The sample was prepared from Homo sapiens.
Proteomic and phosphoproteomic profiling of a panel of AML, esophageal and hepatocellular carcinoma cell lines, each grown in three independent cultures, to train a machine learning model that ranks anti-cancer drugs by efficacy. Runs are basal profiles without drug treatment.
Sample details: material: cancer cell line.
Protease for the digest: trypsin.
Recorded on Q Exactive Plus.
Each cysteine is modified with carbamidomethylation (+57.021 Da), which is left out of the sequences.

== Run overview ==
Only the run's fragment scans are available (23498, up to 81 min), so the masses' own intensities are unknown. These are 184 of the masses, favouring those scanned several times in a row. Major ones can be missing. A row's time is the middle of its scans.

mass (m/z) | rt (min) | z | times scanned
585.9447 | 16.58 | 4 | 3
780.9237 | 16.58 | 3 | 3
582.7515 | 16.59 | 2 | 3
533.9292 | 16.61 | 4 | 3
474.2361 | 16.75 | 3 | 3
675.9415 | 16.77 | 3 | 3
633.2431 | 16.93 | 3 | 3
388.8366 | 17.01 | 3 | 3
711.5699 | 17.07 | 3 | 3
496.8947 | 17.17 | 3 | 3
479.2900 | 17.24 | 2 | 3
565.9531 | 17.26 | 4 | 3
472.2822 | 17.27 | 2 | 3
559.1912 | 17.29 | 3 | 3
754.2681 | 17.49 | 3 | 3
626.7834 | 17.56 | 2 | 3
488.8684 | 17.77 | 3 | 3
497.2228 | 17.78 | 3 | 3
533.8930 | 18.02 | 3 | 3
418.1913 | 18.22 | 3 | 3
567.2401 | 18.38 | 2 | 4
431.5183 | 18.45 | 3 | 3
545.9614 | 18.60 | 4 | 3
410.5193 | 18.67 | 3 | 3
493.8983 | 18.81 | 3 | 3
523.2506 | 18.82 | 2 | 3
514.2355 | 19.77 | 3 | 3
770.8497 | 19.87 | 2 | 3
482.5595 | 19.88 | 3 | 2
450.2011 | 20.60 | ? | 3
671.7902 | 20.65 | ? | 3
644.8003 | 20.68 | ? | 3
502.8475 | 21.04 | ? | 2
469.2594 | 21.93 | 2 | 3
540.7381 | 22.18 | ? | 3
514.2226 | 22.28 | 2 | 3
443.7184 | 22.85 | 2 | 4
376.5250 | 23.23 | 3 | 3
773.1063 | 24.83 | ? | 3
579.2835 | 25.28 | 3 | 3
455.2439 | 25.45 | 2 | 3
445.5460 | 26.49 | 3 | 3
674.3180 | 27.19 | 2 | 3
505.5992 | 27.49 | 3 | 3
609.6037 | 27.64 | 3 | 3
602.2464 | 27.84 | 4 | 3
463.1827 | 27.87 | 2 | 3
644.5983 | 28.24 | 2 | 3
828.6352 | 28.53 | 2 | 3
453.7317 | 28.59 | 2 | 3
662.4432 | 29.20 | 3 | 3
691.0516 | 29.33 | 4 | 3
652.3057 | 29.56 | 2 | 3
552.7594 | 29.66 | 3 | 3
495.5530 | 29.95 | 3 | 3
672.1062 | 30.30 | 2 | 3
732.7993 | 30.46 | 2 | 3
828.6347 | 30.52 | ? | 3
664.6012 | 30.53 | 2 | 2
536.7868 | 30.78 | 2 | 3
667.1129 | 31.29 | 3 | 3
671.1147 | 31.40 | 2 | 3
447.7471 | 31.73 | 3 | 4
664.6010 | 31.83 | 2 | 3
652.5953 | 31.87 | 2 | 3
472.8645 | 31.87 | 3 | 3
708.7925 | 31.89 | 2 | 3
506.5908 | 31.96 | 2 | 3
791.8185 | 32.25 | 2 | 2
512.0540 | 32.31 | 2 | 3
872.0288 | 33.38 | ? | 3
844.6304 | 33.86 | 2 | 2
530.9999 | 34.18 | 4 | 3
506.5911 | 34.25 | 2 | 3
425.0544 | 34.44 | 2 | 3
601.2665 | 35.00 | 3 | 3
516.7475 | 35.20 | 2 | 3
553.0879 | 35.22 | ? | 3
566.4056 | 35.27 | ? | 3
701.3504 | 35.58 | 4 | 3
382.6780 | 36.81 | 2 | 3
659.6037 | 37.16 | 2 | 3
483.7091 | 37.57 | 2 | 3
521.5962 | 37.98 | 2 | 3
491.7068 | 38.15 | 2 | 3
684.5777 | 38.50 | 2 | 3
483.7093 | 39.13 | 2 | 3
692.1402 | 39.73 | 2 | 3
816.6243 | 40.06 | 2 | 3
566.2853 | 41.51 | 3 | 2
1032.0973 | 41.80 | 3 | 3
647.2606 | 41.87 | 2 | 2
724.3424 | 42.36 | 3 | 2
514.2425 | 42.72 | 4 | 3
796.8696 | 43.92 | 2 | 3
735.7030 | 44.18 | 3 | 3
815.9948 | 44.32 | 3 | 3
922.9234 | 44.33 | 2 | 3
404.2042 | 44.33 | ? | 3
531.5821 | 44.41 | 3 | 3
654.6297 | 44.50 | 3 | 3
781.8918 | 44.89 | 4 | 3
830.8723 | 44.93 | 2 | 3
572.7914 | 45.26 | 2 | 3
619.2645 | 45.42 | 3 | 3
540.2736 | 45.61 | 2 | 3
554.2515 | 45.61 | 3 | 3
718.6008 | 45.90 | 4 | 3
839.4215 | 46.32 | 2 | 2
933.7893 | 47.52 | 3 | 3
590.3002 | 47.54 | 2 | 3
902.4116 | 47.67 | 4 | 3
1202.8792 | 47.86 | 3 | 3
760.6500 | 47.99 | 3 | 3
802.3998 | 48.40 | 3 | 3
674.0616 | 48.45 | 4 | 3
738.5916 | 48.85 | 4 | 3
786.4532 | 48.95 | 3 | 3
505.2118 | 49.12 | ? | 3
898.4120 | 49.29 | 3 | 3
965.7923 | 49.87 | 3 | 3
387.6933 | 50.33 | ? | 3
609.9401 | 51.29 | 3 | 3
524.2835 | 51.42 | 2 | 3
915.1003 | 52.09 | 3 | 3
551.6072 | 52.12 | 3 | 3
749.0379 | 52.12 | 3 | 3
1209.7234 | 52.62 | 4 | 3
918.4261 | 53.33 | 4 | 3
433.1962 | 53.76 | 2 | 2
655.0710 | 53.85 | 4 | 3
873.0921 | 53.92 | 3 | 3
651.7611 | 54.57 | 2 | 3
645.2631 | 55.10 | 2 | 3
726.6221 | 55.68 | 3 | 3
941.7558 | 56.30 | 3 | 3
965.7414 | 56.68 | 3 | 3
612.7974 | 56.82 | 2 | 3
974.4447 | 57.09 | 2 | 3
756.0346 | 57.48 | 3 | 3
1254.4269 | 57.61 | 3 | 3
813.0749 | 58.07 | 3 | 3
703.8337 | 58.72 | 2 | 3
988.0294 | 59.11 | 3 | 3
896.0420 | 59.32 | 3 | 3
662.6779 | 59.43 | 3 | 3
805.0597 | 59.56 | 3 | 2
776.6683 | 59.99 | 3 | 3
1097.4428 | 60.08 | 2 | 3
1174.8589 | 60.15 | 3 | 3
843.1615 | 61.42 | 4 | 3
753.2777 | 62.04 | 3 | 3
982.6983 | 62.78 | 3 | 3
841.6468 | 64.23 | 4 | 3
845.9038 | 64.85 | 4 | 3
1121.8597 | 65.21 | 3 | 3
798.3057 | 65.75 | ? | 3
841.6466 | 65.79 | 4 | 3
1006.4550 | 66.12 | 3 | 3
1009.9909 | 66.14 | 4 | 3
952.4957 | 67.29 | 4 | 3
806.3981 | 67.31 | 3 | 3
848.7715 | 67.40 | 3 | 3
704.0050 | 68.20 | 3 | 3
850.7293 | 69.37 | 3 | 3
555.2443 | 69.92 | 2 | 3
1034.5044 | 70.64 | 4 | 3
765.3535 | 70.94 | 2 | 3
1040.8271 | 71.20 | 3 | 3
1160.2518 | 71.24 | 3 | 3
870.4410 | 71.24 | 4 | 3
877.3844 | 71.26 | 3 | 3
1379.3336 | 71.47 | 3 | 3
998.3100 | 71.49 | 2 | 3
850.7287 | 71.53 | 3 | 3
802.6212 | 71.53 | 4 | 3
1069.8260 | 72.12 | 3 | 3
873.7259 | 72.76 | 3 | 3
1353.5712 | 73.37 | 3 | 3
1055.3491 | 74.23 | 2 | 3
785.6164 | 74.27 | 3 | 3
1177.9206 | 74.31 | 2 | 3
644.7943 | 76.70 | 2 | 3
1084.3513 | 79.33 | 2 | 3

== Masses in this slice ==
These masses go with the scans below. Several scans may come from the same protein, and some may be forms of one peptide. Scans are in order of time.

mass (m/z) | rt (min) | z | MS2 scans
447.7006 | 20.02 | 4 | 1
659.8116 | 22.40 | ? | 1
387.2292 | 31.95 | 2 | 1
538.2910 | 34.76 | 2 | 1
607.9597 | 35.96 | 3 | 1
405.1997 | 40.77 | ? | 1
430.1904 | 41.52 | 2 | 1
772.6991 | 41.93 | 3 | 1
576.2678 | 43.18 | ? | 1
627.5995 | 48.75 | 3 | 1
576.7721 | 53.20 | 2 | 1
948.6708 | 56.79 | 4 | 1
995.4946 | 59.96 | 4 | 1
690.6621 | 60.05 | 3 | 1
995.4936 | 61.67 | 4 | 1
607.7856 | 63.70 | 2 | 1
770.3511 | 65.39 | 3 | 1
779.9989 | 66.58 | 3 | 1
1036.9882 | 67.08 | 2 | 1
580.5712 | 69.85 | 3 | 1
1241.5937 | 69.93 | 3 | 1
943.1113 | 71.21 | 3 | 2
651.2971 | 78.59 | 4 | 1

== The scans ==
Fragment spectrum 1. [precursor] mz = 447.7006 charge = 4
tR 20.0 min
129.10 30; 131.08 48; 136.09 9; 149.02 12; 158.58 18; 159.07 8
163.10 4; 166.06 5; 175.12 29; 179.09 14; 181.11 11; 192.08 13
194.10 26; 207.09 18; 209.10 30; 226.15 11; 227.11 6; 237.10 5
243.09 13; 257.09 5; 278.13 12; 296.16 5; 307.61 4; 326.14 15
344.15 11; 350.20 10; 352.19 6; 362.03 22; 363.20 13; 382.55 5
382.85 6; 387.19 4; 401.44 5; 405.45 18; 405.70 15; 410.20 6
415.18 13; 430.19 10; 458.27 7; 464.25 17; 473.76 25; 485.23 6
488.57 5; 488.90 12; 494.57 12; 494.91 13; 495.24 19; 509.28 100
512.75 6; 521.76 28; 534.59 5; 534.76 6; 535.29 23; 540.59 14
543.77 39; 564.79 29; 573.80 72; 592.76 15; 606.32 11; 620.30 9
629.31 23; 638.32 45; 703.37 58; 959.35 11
Assigned peaks:
m/z 175.12: y1
m/z 363.20: y3
m/z 464.25: y4
m/z 535.29: y5
m/z 606.32: y6
m/z 703.37: y7
m/z 352.19: y7 2+
m/z 473.76: y9 2+
m/z 509.28: y10 2+
m/z 573.80: y11 2+
m/z 638.32: y12 2+
m/z 209.10: b2
m/z 257.09: b4 2+
m/z 564.79: y11-H2O 2+
m/z 629.31: y12-H2O 2+
m/z 278.13: b3-H3PO4
m/z 415.18: b4-H3PO4
m/z 181.11: a2
m/z 131.08: int(AS-CO)
m/z 159.07: int(AS)
Sequence: AHS(ph)HEEASRPAATSTR (confidence 0.99)

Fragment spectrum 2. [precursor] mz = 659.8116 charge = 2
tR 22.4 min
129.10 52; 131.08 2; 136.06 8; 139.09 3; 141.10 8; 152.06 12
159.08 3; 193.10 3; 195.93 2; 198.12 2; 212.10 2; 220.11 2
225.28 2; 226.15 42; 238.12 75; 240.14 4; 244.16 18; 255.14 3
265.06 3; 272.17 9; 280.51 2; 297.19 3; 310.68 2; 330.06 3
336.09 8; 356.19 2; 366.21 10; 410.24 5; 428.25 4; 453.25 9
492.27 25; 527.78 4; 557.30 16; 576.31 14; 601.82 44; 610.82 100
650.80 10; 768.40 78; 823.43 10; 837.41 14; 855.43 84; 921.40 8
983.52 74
Assigned peaks:
m/z 272.17: y2
m/z 557.30: y5
m/z 768.40: y7
m/z 855.43: y8
m/z 983.52: y9
m/z 492.27: y9 2+
m/z 527.78: y10 2+
m/z 576.31: y11 2+
m/z 265.06: b2
m/z 336.09: b3
m/z 255.14: y2-NH3
m/z 356.19: y3-NH3
m/z 837.41: y8-H2O
m/z 238.12: b3-H3PO4
m/z 366.21: b4-H3PO4
m/z 453.25: b5-H3PO4
m/z 610.82: precursor-H3PO4 2+
m/z 650.80: precursor-H2O 2+
m/z 212.10: int(PN)
m/z 297.19: int(PAK)
Sequence: S(ph)PAKSPNPSTPR (confidence 0.99)

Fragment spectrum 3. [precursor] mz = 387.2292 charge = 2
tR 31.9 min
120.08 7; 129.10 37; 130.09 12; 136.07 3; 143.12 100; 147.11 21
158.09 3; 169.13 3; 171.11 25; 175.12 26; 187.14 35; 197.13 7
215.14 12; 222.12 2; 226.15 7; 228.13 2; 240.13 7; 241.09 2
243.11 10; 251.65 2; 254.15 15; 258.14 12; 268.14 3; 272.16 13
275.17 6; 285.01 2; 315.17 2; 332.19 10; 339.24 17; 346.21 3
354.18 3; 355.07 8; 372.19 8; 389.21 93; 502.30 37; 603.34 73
Assigned peaks:
m/z 147.11: y1
m/z 275.17: y2
m/z 332.19: y3
m/z 389.21: y4
m/z 502.30: y5
m/z 251.65: y5 2+
m/z 603.34: y6
m/z 171.11: b2
m/z 272.16: b3
m/z 129.10: y1-H2O
m/z 130.09: y1-NH3
m/z 258.14: y2-NH3
m/z 315.17: y3-NH3
m/z 372.19: y4-NH3
m/z 254.15: b3-H2O
m/z 143.12: a2
m/z 187.14: int(LT-CO)
m/z 197.13: int(LT-H2O)
m/z 215.14: int(LT)
m/z 228.13: int(LGG)
m/z 243.11: int(GGQ)
Sequence: GLTLGGQK (confidence 0.99)

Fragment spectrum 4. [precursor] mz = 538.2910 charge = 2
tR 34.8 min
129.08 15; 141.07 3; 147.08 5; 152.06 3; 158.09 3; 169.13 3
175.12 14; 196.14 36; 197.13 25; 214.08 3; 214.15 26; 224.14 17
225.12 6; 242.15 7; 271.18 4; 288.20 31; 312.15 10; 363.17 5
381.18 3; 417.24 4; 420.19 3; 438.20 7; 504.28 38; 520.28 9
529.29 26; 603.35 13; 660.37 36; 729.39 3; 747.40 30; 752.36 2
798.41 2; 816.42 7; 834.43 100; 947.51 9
Assigned peaks:
m/z 175.12: y1
m/z 288.20: y2
m/z 417.24: y3
m/z 504.28: y4
m/z 603.35: y5
m/z 660.37: y6
m/z 747.40: y7
m/z 834.43: y8
m/z 947.51: y9
m/z 242.15: b2
m/z 158.09: y1-NH3
m/z 271.18: y2-NH3
m/z 729.39: y7-H2O
m/z 816.42: y8-H2O
m/z 224.14: b2-H2O
m/z 225.12: b2-NH3
m/z 312.15: b3-NH3
m/z 214.15: a2
m/z 529.29: precursor-H2O 2+
Sequence: QLSSGVSEIR (confidence 0.99)

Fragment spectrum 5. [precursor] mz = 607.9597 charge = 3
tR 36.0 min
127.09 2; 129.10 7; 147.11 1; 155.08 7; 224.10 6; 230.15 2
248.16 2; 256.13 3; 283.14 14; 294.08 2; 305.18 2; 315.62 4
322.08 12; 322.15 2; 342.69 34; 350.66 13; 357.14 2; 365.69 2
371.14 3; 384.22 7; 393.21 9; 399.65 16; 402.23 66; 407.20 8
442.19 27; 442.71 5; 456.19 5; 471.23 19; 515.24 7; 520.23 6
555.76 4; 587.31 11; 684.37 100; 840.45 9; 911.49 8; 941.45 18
Assigned peaks:
m/z 147.11: y1
m/z 248.16: y2
m/z 305.18: y3
m/z 402.23: y4
m/z 587.31: y6
m/z 684.37: y7
m/z 342.69: y7 2+
m/z 840.45: y9
m/z 911.49: y10
m/z 155.08: b2
m/z 322.08: b3
m/z 371.14: b7 2+
m/z 399.65: b8 2+
m/z 456.19: b9 2+
m/z 129.10: y1-H2O
m/z 230.15: y2-H2O
m/z 384.22: y4-H2O
m/z 224.10: b3-H3PO4
m/z 515.24: b6-H3PO4
m/z 322.15: b7-H3PO4 2+
m/z 350.66: b8-H3PO4 2+
m/z 407.20: b9-H3PO4 2+
m/z 941.45: b11-H3PO4
m/z 471.23: b11-H3PO4 2+
m/z 127.09: a2
m/z 294.08: a3
m/z 256.13: int(PGT)
m/z 283.14: int(PGQ)
Sequence: PGS(ph)PGHQGLAGVPGQPGTK (confidence 0.99)

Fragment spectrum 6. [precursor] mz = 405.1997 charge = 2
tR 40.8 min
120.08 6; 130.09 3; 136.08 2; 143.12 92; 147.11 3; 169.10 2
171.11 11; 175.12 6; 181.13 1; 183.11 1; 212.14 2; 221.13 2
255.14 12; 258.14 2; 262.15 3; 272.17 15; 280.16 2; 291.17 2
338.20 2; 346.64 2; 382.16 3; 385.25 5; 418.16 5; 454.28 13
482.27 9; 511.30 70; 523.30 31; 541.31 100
Assigned peaks:
m/z 175.12: y1
m/z 272.17: y2
m/z 385.25: y3
m/z 171.11: b2
m/z 258.14: b3
m/z 255.14: y2-NH3
m/z 454.28: y4-H3PO4
m/z 541.31: y5-H3PO4
m/z 143.12: a2
Sequence: GISS(ph)LPR (confidence 0.95)

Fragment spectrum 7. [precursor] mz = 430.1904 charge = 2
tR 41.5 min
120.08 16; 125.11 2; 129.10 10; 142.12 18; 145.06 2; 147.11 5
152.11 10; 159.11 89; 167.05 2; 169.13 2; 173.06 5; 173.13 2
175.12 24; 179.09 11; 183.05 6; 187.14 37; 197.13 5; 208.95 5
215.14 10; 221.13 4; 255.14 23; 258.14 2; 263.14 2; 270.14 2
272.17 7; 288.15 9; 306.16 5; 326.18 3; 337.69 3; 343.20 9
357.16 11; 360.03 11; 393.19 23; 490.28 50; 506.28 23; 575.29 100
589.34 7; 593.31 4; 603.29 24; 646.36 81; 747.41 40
Assigned peaks:
m/z 175.12: y1
m/z 306.16: y2
m/z 393.19: y3
m/z 506.28: y4
m/z 575.29: y5-H3PO4
m/z 288.15: y5-H3PO4 2+
m/z 337.69: y6-H3PO4 2+
m/z 159.11: a2
Sequence: SVS(ph)LSMR (confidence 0.95)

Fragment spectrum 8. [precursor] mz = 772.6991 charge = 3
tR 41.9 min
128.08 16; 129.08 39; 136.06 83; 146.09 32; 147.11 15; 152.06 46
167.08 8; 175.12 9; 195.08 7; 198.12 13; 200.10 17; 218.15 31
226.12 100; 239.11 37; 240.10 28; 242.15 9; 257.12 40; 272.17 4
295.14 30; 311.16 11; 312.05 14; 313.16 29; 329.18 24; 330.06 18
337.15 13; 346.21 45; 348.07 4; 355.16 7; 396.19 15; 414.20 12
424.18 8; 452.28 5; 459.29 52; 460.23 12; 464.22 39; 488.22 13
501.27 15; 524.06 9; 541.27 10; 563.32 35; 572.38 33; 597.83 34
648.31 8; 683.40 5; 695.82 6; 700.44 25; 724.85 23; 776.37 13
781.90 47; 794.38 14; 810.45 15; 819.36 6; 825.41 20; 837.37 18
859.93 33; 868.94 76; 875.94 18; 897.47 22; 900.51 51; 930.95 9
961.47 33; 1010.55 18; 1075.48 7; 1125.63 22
Assigned peaks:
m/z 147.11: y1
m/z 218.15: y2
m/z 346.21: y3
m/z 459.29: y4
m/z 572.38: y5
m/z 700.44: y6
m/z 900.51: y8
m/z 1125.63: y10
m/z 563.32: y10 2+
m/z 257.12: b2
m/z 794.38: b7
m/z 329.18: y3-NH3
m/z 683.40: y6-NH3
m/z 597.83: y11-H3PO4 2+
m/z 868.94: y16-H3PO4 2+
m/z 239.11: b2-H2O
m/z 240.10: b2-NH3
m/z 337.15: b3-NH3
m/z 464.22: b4-H2O
m/z 648.31: b6-H2O
m/z 776.37: b7-H2O
m/z 198.12: int(QP-CO)
m/z 200.10: int(AQ)
m/z 226.12: int(QP)
m/z 242.15: int(QI)
m/z 414.20: int(PSQT)
Sequence: QQPQPSQTES(ph)PQEAQIIQAK (confidence 0.95)

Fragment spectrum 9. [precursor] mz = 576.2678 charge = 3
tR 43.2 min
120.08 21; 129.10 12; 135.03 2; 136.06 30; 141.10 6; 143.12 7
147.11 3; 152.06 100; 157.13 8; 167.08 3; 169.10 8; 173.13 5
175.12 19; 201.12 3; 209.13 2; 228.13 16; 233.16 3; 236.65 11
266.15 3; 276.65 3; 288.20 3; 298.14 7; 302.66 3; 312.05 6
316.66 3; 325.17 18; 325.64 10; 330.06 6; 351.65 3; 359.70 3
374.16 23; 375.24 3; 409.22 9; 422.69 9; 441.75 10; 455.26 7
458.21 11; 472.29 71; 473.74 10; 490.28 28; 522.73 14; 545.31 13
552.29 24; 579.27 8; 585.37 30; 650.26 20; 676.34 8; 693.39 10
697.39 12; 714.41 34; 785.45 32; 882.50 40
Assigned peaks:
m/z 175.12: y1
m/z 288.20: y2
m/z 375.24: y3
m/z 472.29: y4
m/z 236.65: y4 2+
m/z 585.37: y5
m/z 714.41: y6
m/z 785.45: y7
m/z 882.50: y8
m/z 441.75: y8 2+
m/z 490.28: y9 2+
m/z 455.26: y4-NH3
m/z 228.13: y4-NH3 2+
m/z 697.39: y6-NH3
m/z 650.26: b5-H3PO4
m/z 325.64: b5-H3PO4 2+
m/z 374.16: b6-H3PO4 2+
m/z 422.69: b7-H3PO4 2+
m/z 458.21: b8-H3PO4 2+
m/z 522.73: b9-H3PO4 2+
m/z 579.27: b10-H3PO4 2+
m/z 141.10: int(PA-CO)
m/z 169.10: int(PA)
m/z 173.13: int(SL-CO)
m/z 201.12: int(SL)
m/z 266.15: int(PPA)
m/z 298.14: int(PAE)
Sequence: KRS(ph)ES(ph)PPAELPSLR (confidence 0.99)

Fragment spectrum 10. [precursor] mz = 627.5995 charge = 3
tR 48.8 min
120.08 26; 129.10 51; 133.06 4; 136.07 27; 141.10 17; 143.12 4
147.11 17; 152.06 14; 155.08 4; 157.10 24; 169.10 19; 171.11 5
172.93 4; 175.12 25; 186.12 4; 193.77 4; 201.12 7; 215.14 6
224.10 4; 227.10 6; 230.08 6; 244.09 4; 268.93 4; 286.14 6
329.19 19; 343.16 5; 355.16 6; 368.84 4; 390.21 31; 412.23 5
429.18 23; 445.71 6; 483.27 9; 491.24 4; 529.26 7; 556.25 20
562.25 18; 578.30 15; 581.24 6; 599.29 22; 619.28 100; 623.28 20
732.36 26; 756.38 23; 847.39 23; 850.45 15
Assigned peaks:
m/z 175.12: y1
m/z 390.21: y4
m/z 562.25: y6
m/z 619.28: y7
m/z 732.36: y8
m/z 847.39: y9
m/z 169.10: b2
m/z 429.18: b4
m/z 141.10: a2
m/z 143.12: int(LG-CO)
m/z 155.08: int(PG)
m/z 171.11: int(LG)
m/z 227.10: int(EP)
m/z 230.08: int(GGD)
m/z 286.14: int(DLG)
m/z 343.16: int(DLGG)
Sequence: PAMEPGNGS(ph)LDLGGDSAGR (confidence 0.90)

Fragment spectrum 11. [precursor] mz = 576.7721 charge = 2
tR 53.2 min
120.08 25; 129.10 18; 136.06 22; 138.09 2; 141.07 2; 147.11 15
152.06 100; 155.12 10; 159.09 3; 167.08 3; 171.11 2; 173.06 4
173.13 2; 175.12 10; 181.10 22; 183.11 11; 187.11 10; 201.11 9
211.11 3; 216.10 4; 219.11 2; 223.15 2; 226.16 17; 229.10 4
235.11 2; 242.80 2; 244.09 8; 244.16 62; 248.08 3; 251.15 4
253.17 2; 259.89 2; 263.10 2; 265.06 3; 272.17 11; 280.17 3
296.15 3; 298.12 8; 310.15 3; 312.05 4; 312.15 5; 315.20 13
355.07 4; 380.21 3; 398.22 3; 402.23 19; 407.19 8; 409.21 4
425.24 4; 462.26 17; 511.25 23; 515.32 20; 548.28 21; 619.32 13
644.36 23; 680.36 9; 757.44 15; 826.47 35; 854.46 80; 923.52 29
Assigned peaks:
m/z 147.11: y1
m/z 244.16: y2
m/z 315.20: y3
m/z 402.23: y4
m/z 515.32: y5
m/z 644.36: y6
m/z 757.44: y7
m/z 511.25: y9 2+
m/z 229.10: b2
m/z 129.10: y1-H2O
m/z 226.16: y2-H2O
m/z 826.47: y8-H3PO4
m/z 923.52: y9-H3PO4
m/z 462.26: y9-H3PO4 2+
m/z 298.12: b3-H3PO4
Sequence: MPS(ph)LEISAPK (confidence 0.99)

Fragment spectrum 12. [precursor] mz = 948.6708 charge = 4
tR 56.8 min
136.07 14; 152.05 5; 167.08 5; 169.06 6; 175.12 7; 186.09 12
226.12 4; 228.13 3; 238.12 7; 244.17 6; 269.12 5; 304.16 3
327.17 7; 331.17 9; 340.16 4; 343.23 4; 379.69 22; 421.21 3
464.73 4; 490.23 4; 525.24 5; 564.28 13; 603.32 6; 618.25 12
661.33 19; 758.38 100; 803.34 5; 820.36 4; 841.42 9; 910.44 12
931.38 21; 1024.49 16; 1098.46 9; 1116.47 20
Assigned peaks:
m/z 175.12: y1
m/z 304.16: y2
m/z 564.28: y4
m/z 661.33: y5
m/z 331.17: y5 2+
m/z 758.38: y6
m/z 379.69: y6 2+
m/z 186.09: b2
m/z 340.16: b4
m/z 525.24: b6
m/z 931.38: b10
m/z 1116.47: b12
m/z 841.42: y7-H3PO4
m/z 421.21: y7-H3PO4 2+
m/z 464.73: y8-H3PO4 2+
m/z 169.06: b2-NH3
m/z 1098.46: b12-H2O
m/z 226.12: int(QP)
m/z 228.13: int(GAV)
m/z 269.12: int(PGN)
m/z 327.17: int(PSAA)
m/z 490.23: int(PSAAY)
m/z 603.32: int(PSAAYL)
m/z 618.25: int(PGNAYD)
m/z 136.07: imm Y
Sequence: GQPGNAYDGAGQPSAAYLSM(ox)SQGAVANANST(ph)PPPYER at M+1 (confidence 0.85); anything else (confidence 0.15)

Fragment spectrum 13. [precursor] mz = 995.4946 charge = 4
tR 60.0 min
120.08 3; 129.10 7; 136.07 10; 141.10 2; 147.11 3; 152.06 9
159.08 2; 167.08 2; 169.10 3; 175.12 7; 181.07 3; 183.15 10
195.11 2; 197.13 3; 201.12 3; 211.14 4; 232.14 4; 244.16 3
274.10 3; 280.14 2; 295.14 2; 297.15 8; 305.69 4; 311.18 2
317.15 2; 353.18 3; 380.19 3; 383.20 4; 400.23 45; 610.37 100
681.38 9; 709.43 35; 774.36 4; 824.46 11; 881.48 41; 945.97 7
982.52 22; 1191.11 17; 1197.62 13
Assigned peaks:
m/z 175.12: y1
m/z 232.14: y2
m/z 400.23: y4
m/z 610.37: y6
m/z 305.69: y6 2+
m/z 709.43: y7
m/z 824.46: y8
m/z 881.48: y9
m/z 982.52: y10
m/z 1197.62: y12
m/z 129.10: b2 2+
m/z 383.20: y4-NH3
m/z 141.10: int(PA-CO)
m/z 159.08: int(TG)
m/z 169.10: int(PA)
m/z 183.15: int(LP-CO)
m/z 197.13: int(VP)
m/z 201.12: int(TV)
m/z 211.14: int(LP)
m/z 274.10: int(TGD)
m/z 297.15: int(PAQ)
m/z 317.15: int(SQT)
Sequence: KKSM(ox)EELTVIQCTS(ph)QELPAQTGLLSQTGDVPLPAGR (confidence 0.25); KKS(ph)M(ox)EELTVIQCTSQELPAQTGLLSQTGDVPLPAGR (confidence 0.25); KKSM(ox)EELTVIQCT(ph)SQELPAQTGLLSQTGDVPLPAGR (confidence 0.15); KKSM(ox)EELT(ph)VIQCTSQELPAQTGLLSQTGDVPLPAGR (confidence 0.10); anything else (confidence 0.25)
Same sequence; the site is what is uncertain.

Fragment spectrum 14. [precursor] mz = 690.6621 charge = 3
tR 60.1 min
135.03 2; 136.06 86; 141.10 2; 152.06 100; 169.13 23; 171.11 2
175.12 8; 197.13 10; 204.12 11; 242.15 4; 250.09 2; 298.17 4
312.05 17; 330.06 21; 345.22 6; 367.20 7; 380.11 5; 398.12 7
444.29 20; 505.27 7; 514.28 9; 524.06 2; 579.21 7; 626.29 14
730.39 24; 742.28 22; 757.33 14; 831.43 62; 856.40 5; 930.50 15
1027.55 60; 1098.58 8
Assigned peaks:
m/z 175.12: y1
m/z 345.22: y3
m/z 444.29: y4
m/z 730.39: y7
m/z 831.43: y8
m/z 930.50: y9
m/z 1027.55: y10
m/z 514.28: y10 2+
m/z 1098.58: y11
m/z 579.21: b5
m/z 742.28: b6
m/z 505.27: y10-H2O 2+
m/z 367.20: b4-H3PO4
m/z 169.13: int(PV-CO)
m/z 171.11: int(VA)
m/z 197.13: int(PV)
m/z 298.17: int(PVT)
Sequence: PS(ph)SINYMVAPVTGNDVGIR (confidence 0.55); PSS(ph)INYMVAPVTGNDVGIR (confidence 0.40); PSSINY(ph)MVAPVTGNDVGIR (confidence 0.05)
Same sequence; the site is what is uncertain.

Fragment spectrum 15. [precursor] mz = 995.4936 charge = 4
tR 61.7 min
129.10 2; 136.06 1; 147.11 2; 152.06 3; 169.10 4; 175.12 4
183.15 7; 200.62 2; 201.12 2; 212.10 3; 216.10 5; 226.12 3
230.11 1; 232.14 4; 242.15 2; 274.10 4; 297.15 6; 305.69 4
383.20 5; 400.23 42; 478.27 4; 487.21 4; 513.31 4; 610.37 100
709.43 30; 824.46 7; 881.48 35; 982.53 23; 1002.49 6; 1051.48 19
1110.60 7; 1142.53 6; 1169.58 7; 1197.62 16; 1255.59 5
Assigned peaks:
m/z 175.12: y1
m/z 232.14: y2
m/z 400.23: y4
m/z 200.62: y4 2+
m/z 513.31: y5
m/z 610.37: y6
m/z 305.69: y6 2+
m/z 709.43: y7
m/z 824.46: y8
m/z 881.48: y9
m/z 982.53: y10
m/z 1197.62: y12
m/z 129.10: b2 2+
m/z 1255.59: b10
m/z 1051.48: b17 2+
m/z 383.20: y4-NH3
m/z 1002.49: b17-H3PO4 2+
m/z 169.10: int(PA)
m/z 201.12: int(TV)
m/z 212.10: int(QT-H2O)
m/z 216.10: int(SQ)
m/z 226.12: int(PAG)
m/z 230.11: int(QT)
m/z 242.15: int(IQ)
m/z 274.10: int(TGD)
m/z 297.15: int(PAQ)
Sequence: KKS(ph)M(ox)EELTVIQCTSQELPAQTGLLSQTGDVPLPAGR (confidence 0.60); KKSM(ox)EELT(ph)VIQCTSQELPAQTGLLSQTGDVPLPAGR (confidence 0.20); KKSM(ox)EELTVIQCTS(ph)QELPAQTGLLSQTGDVPLPAGR (confidence 0.05); anything else (confidence 0.15)
Same sequence; the site is what is uncertain.

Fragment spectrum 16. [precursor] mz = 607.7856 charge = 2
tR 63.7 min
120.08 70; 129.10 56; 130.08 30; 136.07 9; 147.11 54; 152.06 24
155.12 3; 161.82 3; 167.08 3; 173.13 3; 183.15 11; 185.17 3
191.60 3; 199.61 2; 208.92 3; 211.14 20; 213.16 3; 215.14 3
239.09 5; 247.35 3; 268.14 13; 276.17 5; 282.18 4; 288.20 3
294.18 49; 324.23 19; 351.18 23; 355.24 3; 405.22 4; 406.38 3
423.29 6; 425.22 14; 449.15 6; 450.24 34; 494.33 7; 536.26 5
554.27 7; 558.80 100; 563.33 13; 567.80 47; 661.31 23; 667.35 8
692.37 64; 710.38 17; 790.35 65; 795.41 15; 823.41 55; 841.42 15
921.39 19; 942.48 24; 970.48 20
Assigned peaks:
m/z 147.11: y1
m/z 294.18: y2
m/z 425.22: y3
m/z 554.27: y4
m/z 667.35: y5
m/z 268.14: b2
m/z 449.15: b3
m/z 661.31: b5
m/z 790.35: b6
m/z 921.39: b7
m/z 129.10: y1-H2O
m/z 130.08: y1-NH3
m/z 276.17: y2-H2O
m/z 536.26: y4-H2O
m/z 351.18: b3-H3PO4
m/z 450.24: b4-H3PO4
m/z 563.33: b5-H3PO4
m/z 692.37: b6-H3PO4
m/z 823.41: b7-H3PO4
m/z 970.48: b8-H3PO4
m/z 558.80: precursor-H3PO4 2+
m/z 185.17: int(VI-CO)
m/z 213.16: int(VI)
m/z 120.08: imm F
Sequence: (pyro)-QRT(ph)VIEMFK (confidence 0.99)

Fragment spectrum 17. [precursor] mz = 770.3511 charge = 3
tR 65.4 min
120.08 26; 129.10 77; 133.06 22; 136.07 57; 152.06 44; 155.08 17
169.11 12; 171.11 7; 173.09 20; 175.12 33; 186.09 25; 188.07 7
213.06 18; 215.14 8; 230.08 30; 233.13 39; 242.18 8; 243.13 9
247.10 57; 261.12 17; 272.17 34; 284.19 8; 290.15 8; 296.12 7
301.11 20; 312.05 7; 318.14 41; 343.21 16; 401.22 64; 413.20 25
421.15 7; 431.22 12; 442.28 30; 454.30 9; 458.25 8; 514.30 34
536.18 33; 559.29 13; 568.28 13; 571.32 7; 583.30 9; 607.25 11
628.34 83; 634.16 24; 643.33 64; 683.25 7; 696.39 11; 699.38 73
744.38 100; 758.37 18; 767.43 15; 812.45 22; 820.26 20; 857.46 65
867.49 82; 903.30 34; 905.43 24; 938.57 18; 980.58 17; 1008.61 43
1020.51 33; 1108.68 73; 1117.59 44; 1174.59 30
Assigned peaks:
m/z 175.12: y1
m/z 272.17: y2
m/z 458.25: y3
m/z 643.33: y5
m/z 744.38: y6
m/z 857.46: y7
m/z 1117.59: y9
m/z 559.29: y9 2+
m/z 1174.59: y10
m/z 820.26: b6
m/z 607.25: b5-H3PO4
m/z 903.30: b7-H2O
Sequence: RTS(ph)S(ph)LDTITGPYLTGQWPR (confidence 0.55); RT(ph)S(ph)SLDTITGPYLTGQWPR (confidence 0.20); RT(ph)SS(ph)LDTITGPYLTGQWPR (confidence 0.20)
Same sequence; the site is what is uncertain.

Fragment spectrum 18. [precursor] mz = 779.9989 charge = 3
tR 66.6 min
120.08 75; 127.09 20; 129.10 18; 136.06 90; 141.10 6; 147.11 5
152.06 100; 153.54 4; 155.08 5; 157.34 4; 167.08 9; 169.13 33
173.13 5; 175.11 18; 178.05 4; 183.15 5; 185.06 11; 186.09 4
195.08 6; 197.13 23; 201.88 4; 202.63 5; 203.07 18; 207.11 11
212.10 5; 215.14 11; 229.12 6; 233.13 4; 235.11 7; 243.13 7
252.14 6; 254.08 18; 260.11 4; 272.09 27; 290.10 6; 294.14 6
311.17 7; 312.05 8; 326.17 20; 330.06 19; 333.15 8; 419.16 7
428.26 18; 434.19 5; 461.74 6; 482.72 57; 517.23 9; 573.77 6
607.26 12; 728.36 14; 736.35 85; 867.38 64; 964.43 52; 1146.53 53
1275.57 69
Assigned peaks:
m/z 607.26: y5
m/z 867.38: y7
m/z 434.19: y7 2+
m/z 964.43: y8
m/z 482.72: y8 2+
m/z 290.10: b3
m/z 517.23: y9-H3PO4 2+
m/z 1146.53: y10-H3PO4
m/z 573.77: y10-H3PO4 2+
m/z 1275.57: y11-H3PO4
m/z 736.35: y13-H3PO4 2+
m/z 185.06: b2-H2O
m/z 272.09: b3-H2O
m/z 419.16: b4-H2O
m/z 169.13: int(PV-CO)
m/z 186.09: int(AN)
m/z 197.13: int(PV)
m/z 207.11: int(SF-CO)
m/z 212.10: int(NP)
m/z 215.14: int(EI-CO)
m/z 229.12: int(VE)
m/z 235.11: int(SF)
m/z 243.13: int(EI)
m/z 311.17: int(NPV)
m/z 326.17: int(PVE)
m/z 333.15: int(FAN)
m/z 120.08: imm F
Sequence: DSSFFANPVEIS(ph)PPYCSQGR (confidence 0.90)

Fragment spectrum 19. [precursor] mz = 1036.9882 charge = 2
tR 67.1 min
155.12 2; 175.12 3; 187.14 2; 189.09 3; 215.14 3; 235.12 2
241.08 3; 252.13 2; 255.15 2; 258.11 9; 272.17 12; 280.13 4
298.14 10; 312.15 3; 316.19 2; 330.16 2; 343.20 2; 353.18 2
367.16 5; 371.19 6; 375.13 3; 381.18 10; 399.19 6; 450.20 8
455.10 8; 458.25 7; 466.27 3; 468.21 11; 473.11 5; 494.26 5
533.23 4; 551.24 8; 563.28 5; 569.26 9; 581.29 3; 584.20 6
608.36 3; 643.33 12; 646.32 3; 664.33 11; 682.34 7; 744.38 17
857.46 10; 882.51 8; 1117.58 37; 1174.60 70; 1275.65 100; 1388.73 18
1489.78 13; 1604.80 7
Assigned peaks:
m/z 175.12: y1
m/z 272.17: y2
m/z 458.25: y3
m/z 643.33: y5
m/z 744.38: y6
m/z 857.46: y7
m/z 1117.58: y9
m/z 1174.60: y10
m/z 1275.65: y11
m/z 1388.73: y12
m/z 1489.78: y13
m/z 1604.80: y14
m/z 189.09: b2
m/z 584.20: b5
m/z 255.15: y2-NH3
m/z 258.11: b3-H3PO4
m/z 371.19: b4-H3PO4
m/z 187.14: int(TI-CO)
m/z 215.14: int(TI)
m/z 312.15: int(LDT-H2O)
m/z 316.19: int(TIT)
m/z 330.16: int(LDT)
Sequence: TSS(ph)LDTITGPYLTGQWPR (confidence 0.90); TS(ph)SLDTITGPYLTGQWPR (confidence 0.05)
Same sequence; the site is what is uncertain.

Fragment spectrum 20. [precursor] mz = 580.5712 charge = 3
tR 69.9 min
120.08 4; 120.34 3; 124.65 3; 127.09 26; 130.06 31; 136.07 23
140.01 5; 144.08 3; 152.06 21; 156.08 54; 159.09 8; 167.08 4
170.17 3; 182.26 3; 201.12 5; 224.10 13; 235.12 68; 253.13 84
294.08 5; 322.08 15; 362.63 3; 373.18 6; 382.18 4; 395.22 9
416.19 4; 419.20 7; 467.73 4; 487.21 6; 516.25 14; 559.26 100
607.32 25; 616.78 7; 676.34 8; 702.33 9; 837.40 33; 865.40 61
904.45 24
Assigned peaks:
m/z 156.08: y1
m/z 253.13: y2
m/z 416.19: y3
m/z 559.26: y8 2+
m/z 616.78: y9 2+
m/z 322.08: b3
m/z 235.12: y2-H2O
m/z 224.10: b3-H3PO4
m/z 127.09: a2
m/z 294.08: a3
m/z 419.20: int(FRD)
m/z 516.25: int(DPFR)
m/z 702.33: int(PFRDW)
m/z 865.40: int(PFRDWY)
m/z 120.08: imm F
m/z 136.07: imm Y
m/z 159.09: imm W
Sequence: GPS(ph)WDPFRDWYPH (confidence 0.99)

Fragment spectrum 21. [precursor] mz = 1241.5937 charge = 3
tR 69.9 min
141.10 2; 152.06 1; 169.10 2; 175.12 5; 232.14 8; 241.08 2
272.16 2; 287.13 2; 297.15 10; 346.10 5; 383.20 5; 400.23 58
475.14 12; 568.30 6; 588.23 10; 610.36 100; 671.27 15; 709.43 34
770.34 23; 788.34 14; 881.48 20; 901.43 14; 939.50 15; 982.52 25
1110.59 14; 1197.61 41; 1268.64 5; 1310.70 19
Assigned peaks:
m/z 175.12: y1
m/z 232.14: y2
m/z 400.23: y4
m/z 610.36: y6
m/z 709.43: y7
m/z 881.48: y9
m/z 982.52: y10
m/z 1110.59: y11
m/z 1197.61: y12
m/z 1310.70: y13
m/z 939.50: y19 2+
m/z 383.20: y4-NH3
m/z 346.10: b3-H3PO4
m/z 475.14: b4-H3PO4
m/z 588.23: b5-H3PO4
m/z 788.34: b7-H3PO4
m/z 901.43: b8-H3PO4
m/z 141.10: int(PA-CO)
m/z 169.10: int(PA)
m/z 272.16: int(TGL)
m/z 287.13: int(QTG)
m/z 297.15: int(PAQ)
m/z 568.30: int(PAQTGL)
Sequence: S(ph)M(ox)EELTVIQCTSQELPAQTGLLSQTGDVPLPAGR (confidence 0.85); anything else (confidence 0.15)

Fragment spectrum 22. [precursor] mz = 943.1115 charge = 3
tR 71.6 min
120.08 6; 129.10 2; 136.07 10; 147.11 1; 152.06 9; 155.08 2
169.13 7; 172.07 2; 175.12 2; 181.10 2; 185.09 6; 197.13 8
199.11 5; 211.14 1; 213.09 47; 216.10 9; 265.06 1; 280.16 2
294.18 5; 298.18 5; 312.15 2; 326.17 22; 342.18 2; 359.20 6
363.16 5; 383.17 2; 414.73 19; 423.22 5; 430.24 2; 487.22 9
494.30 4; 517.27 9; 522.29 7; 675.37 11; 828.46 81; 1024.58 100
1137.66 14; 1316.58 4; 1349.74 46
Assigned peaks:
m/z 175.12: y1
m/z 359.20: y3
m/z 430.24: y4
m/z 517.27: y5
m/z 828.46: y8
m/z 414.73: y8 2+
m/z 1024.58: y10
m/z 1137.66: y11
m/z 1349.74: y13
m/z 675.37: y13 2+
m/z 216.10: b2
m/z 363.16: b3
m/z 342.18: y3-NH3
m/z 169.13: int(VP-CO)
m/z 181.10: int(PT-H2O)
m/z 185.09: int(PS)
m/z 197.13: int(VP)
m/z 199.11: int(PT)
m/z 211.14: int(LP)
m/z 213.09: int(PD)
m/z 280.16: int(VPT-H2O)
m/z 294.18: int(PVP)
m/z 298.18: int(VPT)
m/z 312.15: int(VPD)
m/z 326.17: int(PDL)
m/z 423.22: int(PDLP)
m/z 120.08: imm F
Sequence: SQFFEQGSSDS(ph)VVPDLPVPTISAPSR (confidence 0.35); SQFFEQGS(ph)SDSVVPDLPVPTISAPSR (confidence 0.25); SQFFEQGSS(ph)DSVVPDLPVPTISAPSR (confidence 0.25)
Same sequence; the site is what is uncertain.

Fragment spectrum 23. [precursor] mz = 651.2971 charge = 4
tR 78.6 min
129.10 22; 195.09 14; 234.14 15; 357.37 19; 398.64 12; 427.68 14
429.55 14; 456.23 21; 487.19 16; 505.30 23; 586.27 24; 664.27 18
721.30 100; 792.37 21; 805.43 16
Assigned peaks:
m/z 234.14: y2
m/z 505.30: y5
m/z 805.43: y9
m/z 195.09: b2
m/z 487.19: b4
m/z 586.27: b5
m/z 129.10: y1-H2O
Sequence: GHYEVTGS(ph)DDETGKLQGSGVSLASK (confidence 0.45); GHYEVTGSDDET(ph)GKLQGSGVSLASK (confidence 0.20); GHYEVT(ph)GSDDETGKLQGSGVSLASK (confidence 0.15); anything else (confidence 0.20)
Same sequence; the site is what is uncertain.

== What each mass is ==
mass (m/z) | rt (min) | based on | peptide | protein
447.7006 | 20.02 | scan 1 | AHS(ph)HEEASRPAATSTR | SIPA1
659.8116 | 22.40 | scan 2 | S(ph)PAKSPNPSTPR | RSL1D1
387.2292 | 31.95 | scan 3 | GLTLGGQK | PFN1
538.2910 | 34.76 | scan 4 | QLSSGVSEIR | HSPB1
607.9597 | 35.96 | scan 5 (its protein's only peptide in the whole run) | PGS(ph)PGHQGLAGVPGQPGTK | COL9A2 (rests on one peptide)
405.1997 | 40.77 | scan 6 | GISS(ph)LPR | LMO7
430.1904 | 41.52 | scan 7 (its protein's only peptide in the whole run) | SVS(ph)LSMR | BNIP3L (rests on one peptide)
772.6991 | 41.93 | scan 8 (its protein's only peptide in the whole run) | QQPQPSQTES(ph)PQEAQIIQAK | CCNE2 (rests on one peptide)
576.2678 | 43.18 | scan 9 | KRS(ph)ES(ph)PPAELPSLR | TRIP12
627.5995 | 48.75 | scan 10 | PAMEPGNGS(ph)LDLGGDSAGR | HNRNPU
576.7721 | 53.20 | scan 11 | MPS(ph)LEISAPK | AHNAK
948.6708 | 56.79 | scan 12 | GQPGNAYDGAGQPSAAYLSM(ox)SQGAVANANST(ph)PPPYER at M+1 | RBM14
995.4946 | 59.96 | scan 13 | KKSM(ox)EELTVIQCTS(ph)QELPAQTGLLSQTGDVPLPAGR (only a guess) | Uncharacterized protein FLJ45252 (Q6ZSR9), if the peptide is right
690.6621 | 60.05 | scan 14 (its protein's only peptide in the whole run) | PS(ph)SINYMVAPVTGNDVGIR (site uncertain) | SDCBP (rests on one peptide)
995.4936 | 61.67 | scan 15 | KKS(ph)M(ox)EELTVIQCTSQELPAQTGLLSQTGDVPLPAGR (site uncertain) | Uncharacterized protein FLJ45252 (Q6ZSR9)
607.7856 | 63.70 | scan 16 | (pyro)-QRT(ph)VIEMFK | EHMT1
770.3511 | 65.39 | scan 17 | RTS(ph)S(ph)LDTITGPYLTGQWPR (site uncertain) | GLCCI1
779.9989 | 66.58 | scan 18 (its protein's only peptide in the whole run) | DSSFFANPVEIS(ph)PPYCSQGR | ZBTB34 (rests on one peptide)
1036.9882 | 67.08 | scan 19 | TSS(ph)LDTITGPYLTGQWPR (site uncertain) | GLCCI1
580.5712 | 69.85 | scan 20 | GPS(ph)WDPFRDWYPH | HSPB1
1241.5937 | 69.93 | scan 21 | S(ph)M(ox)EELTVIQCTSQELPAQTGLLSQTGDVPLPAGR | Uncharacterized protein FLJ45252 (Q6ZSR9)
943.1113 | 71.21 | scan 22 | SQFFEQGSSDS(ph)VVPDLPVPTISAPSR (site uncertain) | LMO7
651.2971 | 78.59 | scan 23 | GHYEVTGS(ph)DDETGKLQGSGVSLASK (site uncertain) | AHNAK

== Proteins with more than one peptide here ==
- Scans 4 and 20: 2 peptides of Heat shock protein beta-1 (HSPB1, P04792). These scans cover residues 13-25 and 80-89 of its 205 residues.
- Scans 6 and 22: 2 peptides of LIM domain only protein 7 (LMO7, Q8WWI1). These scans cover residues 923-929 and 1197-1222 of its 1683 residues.
- Scans 11 and 23: 2 peptides of Neuroblast differentiation-associated protein AHNAK (AHNAK, Q09666). These scans cover residues 4906-4915 and 5834-5858 of its 5890 residues.
- Scans 15 and 21: 2 peptides of Uncharacterized protein FLJ45252 (Q6ZSR9). These scans cover residues 173-208 of its 355 residues. Scan 13 may belong here too.
- Scans 17 and 19: 2 peptides of Glucocorticoid-induced transcript 1 protein (GLCCI1, Q86VQ1). These scans cover residues 169-187 of its 547 residues.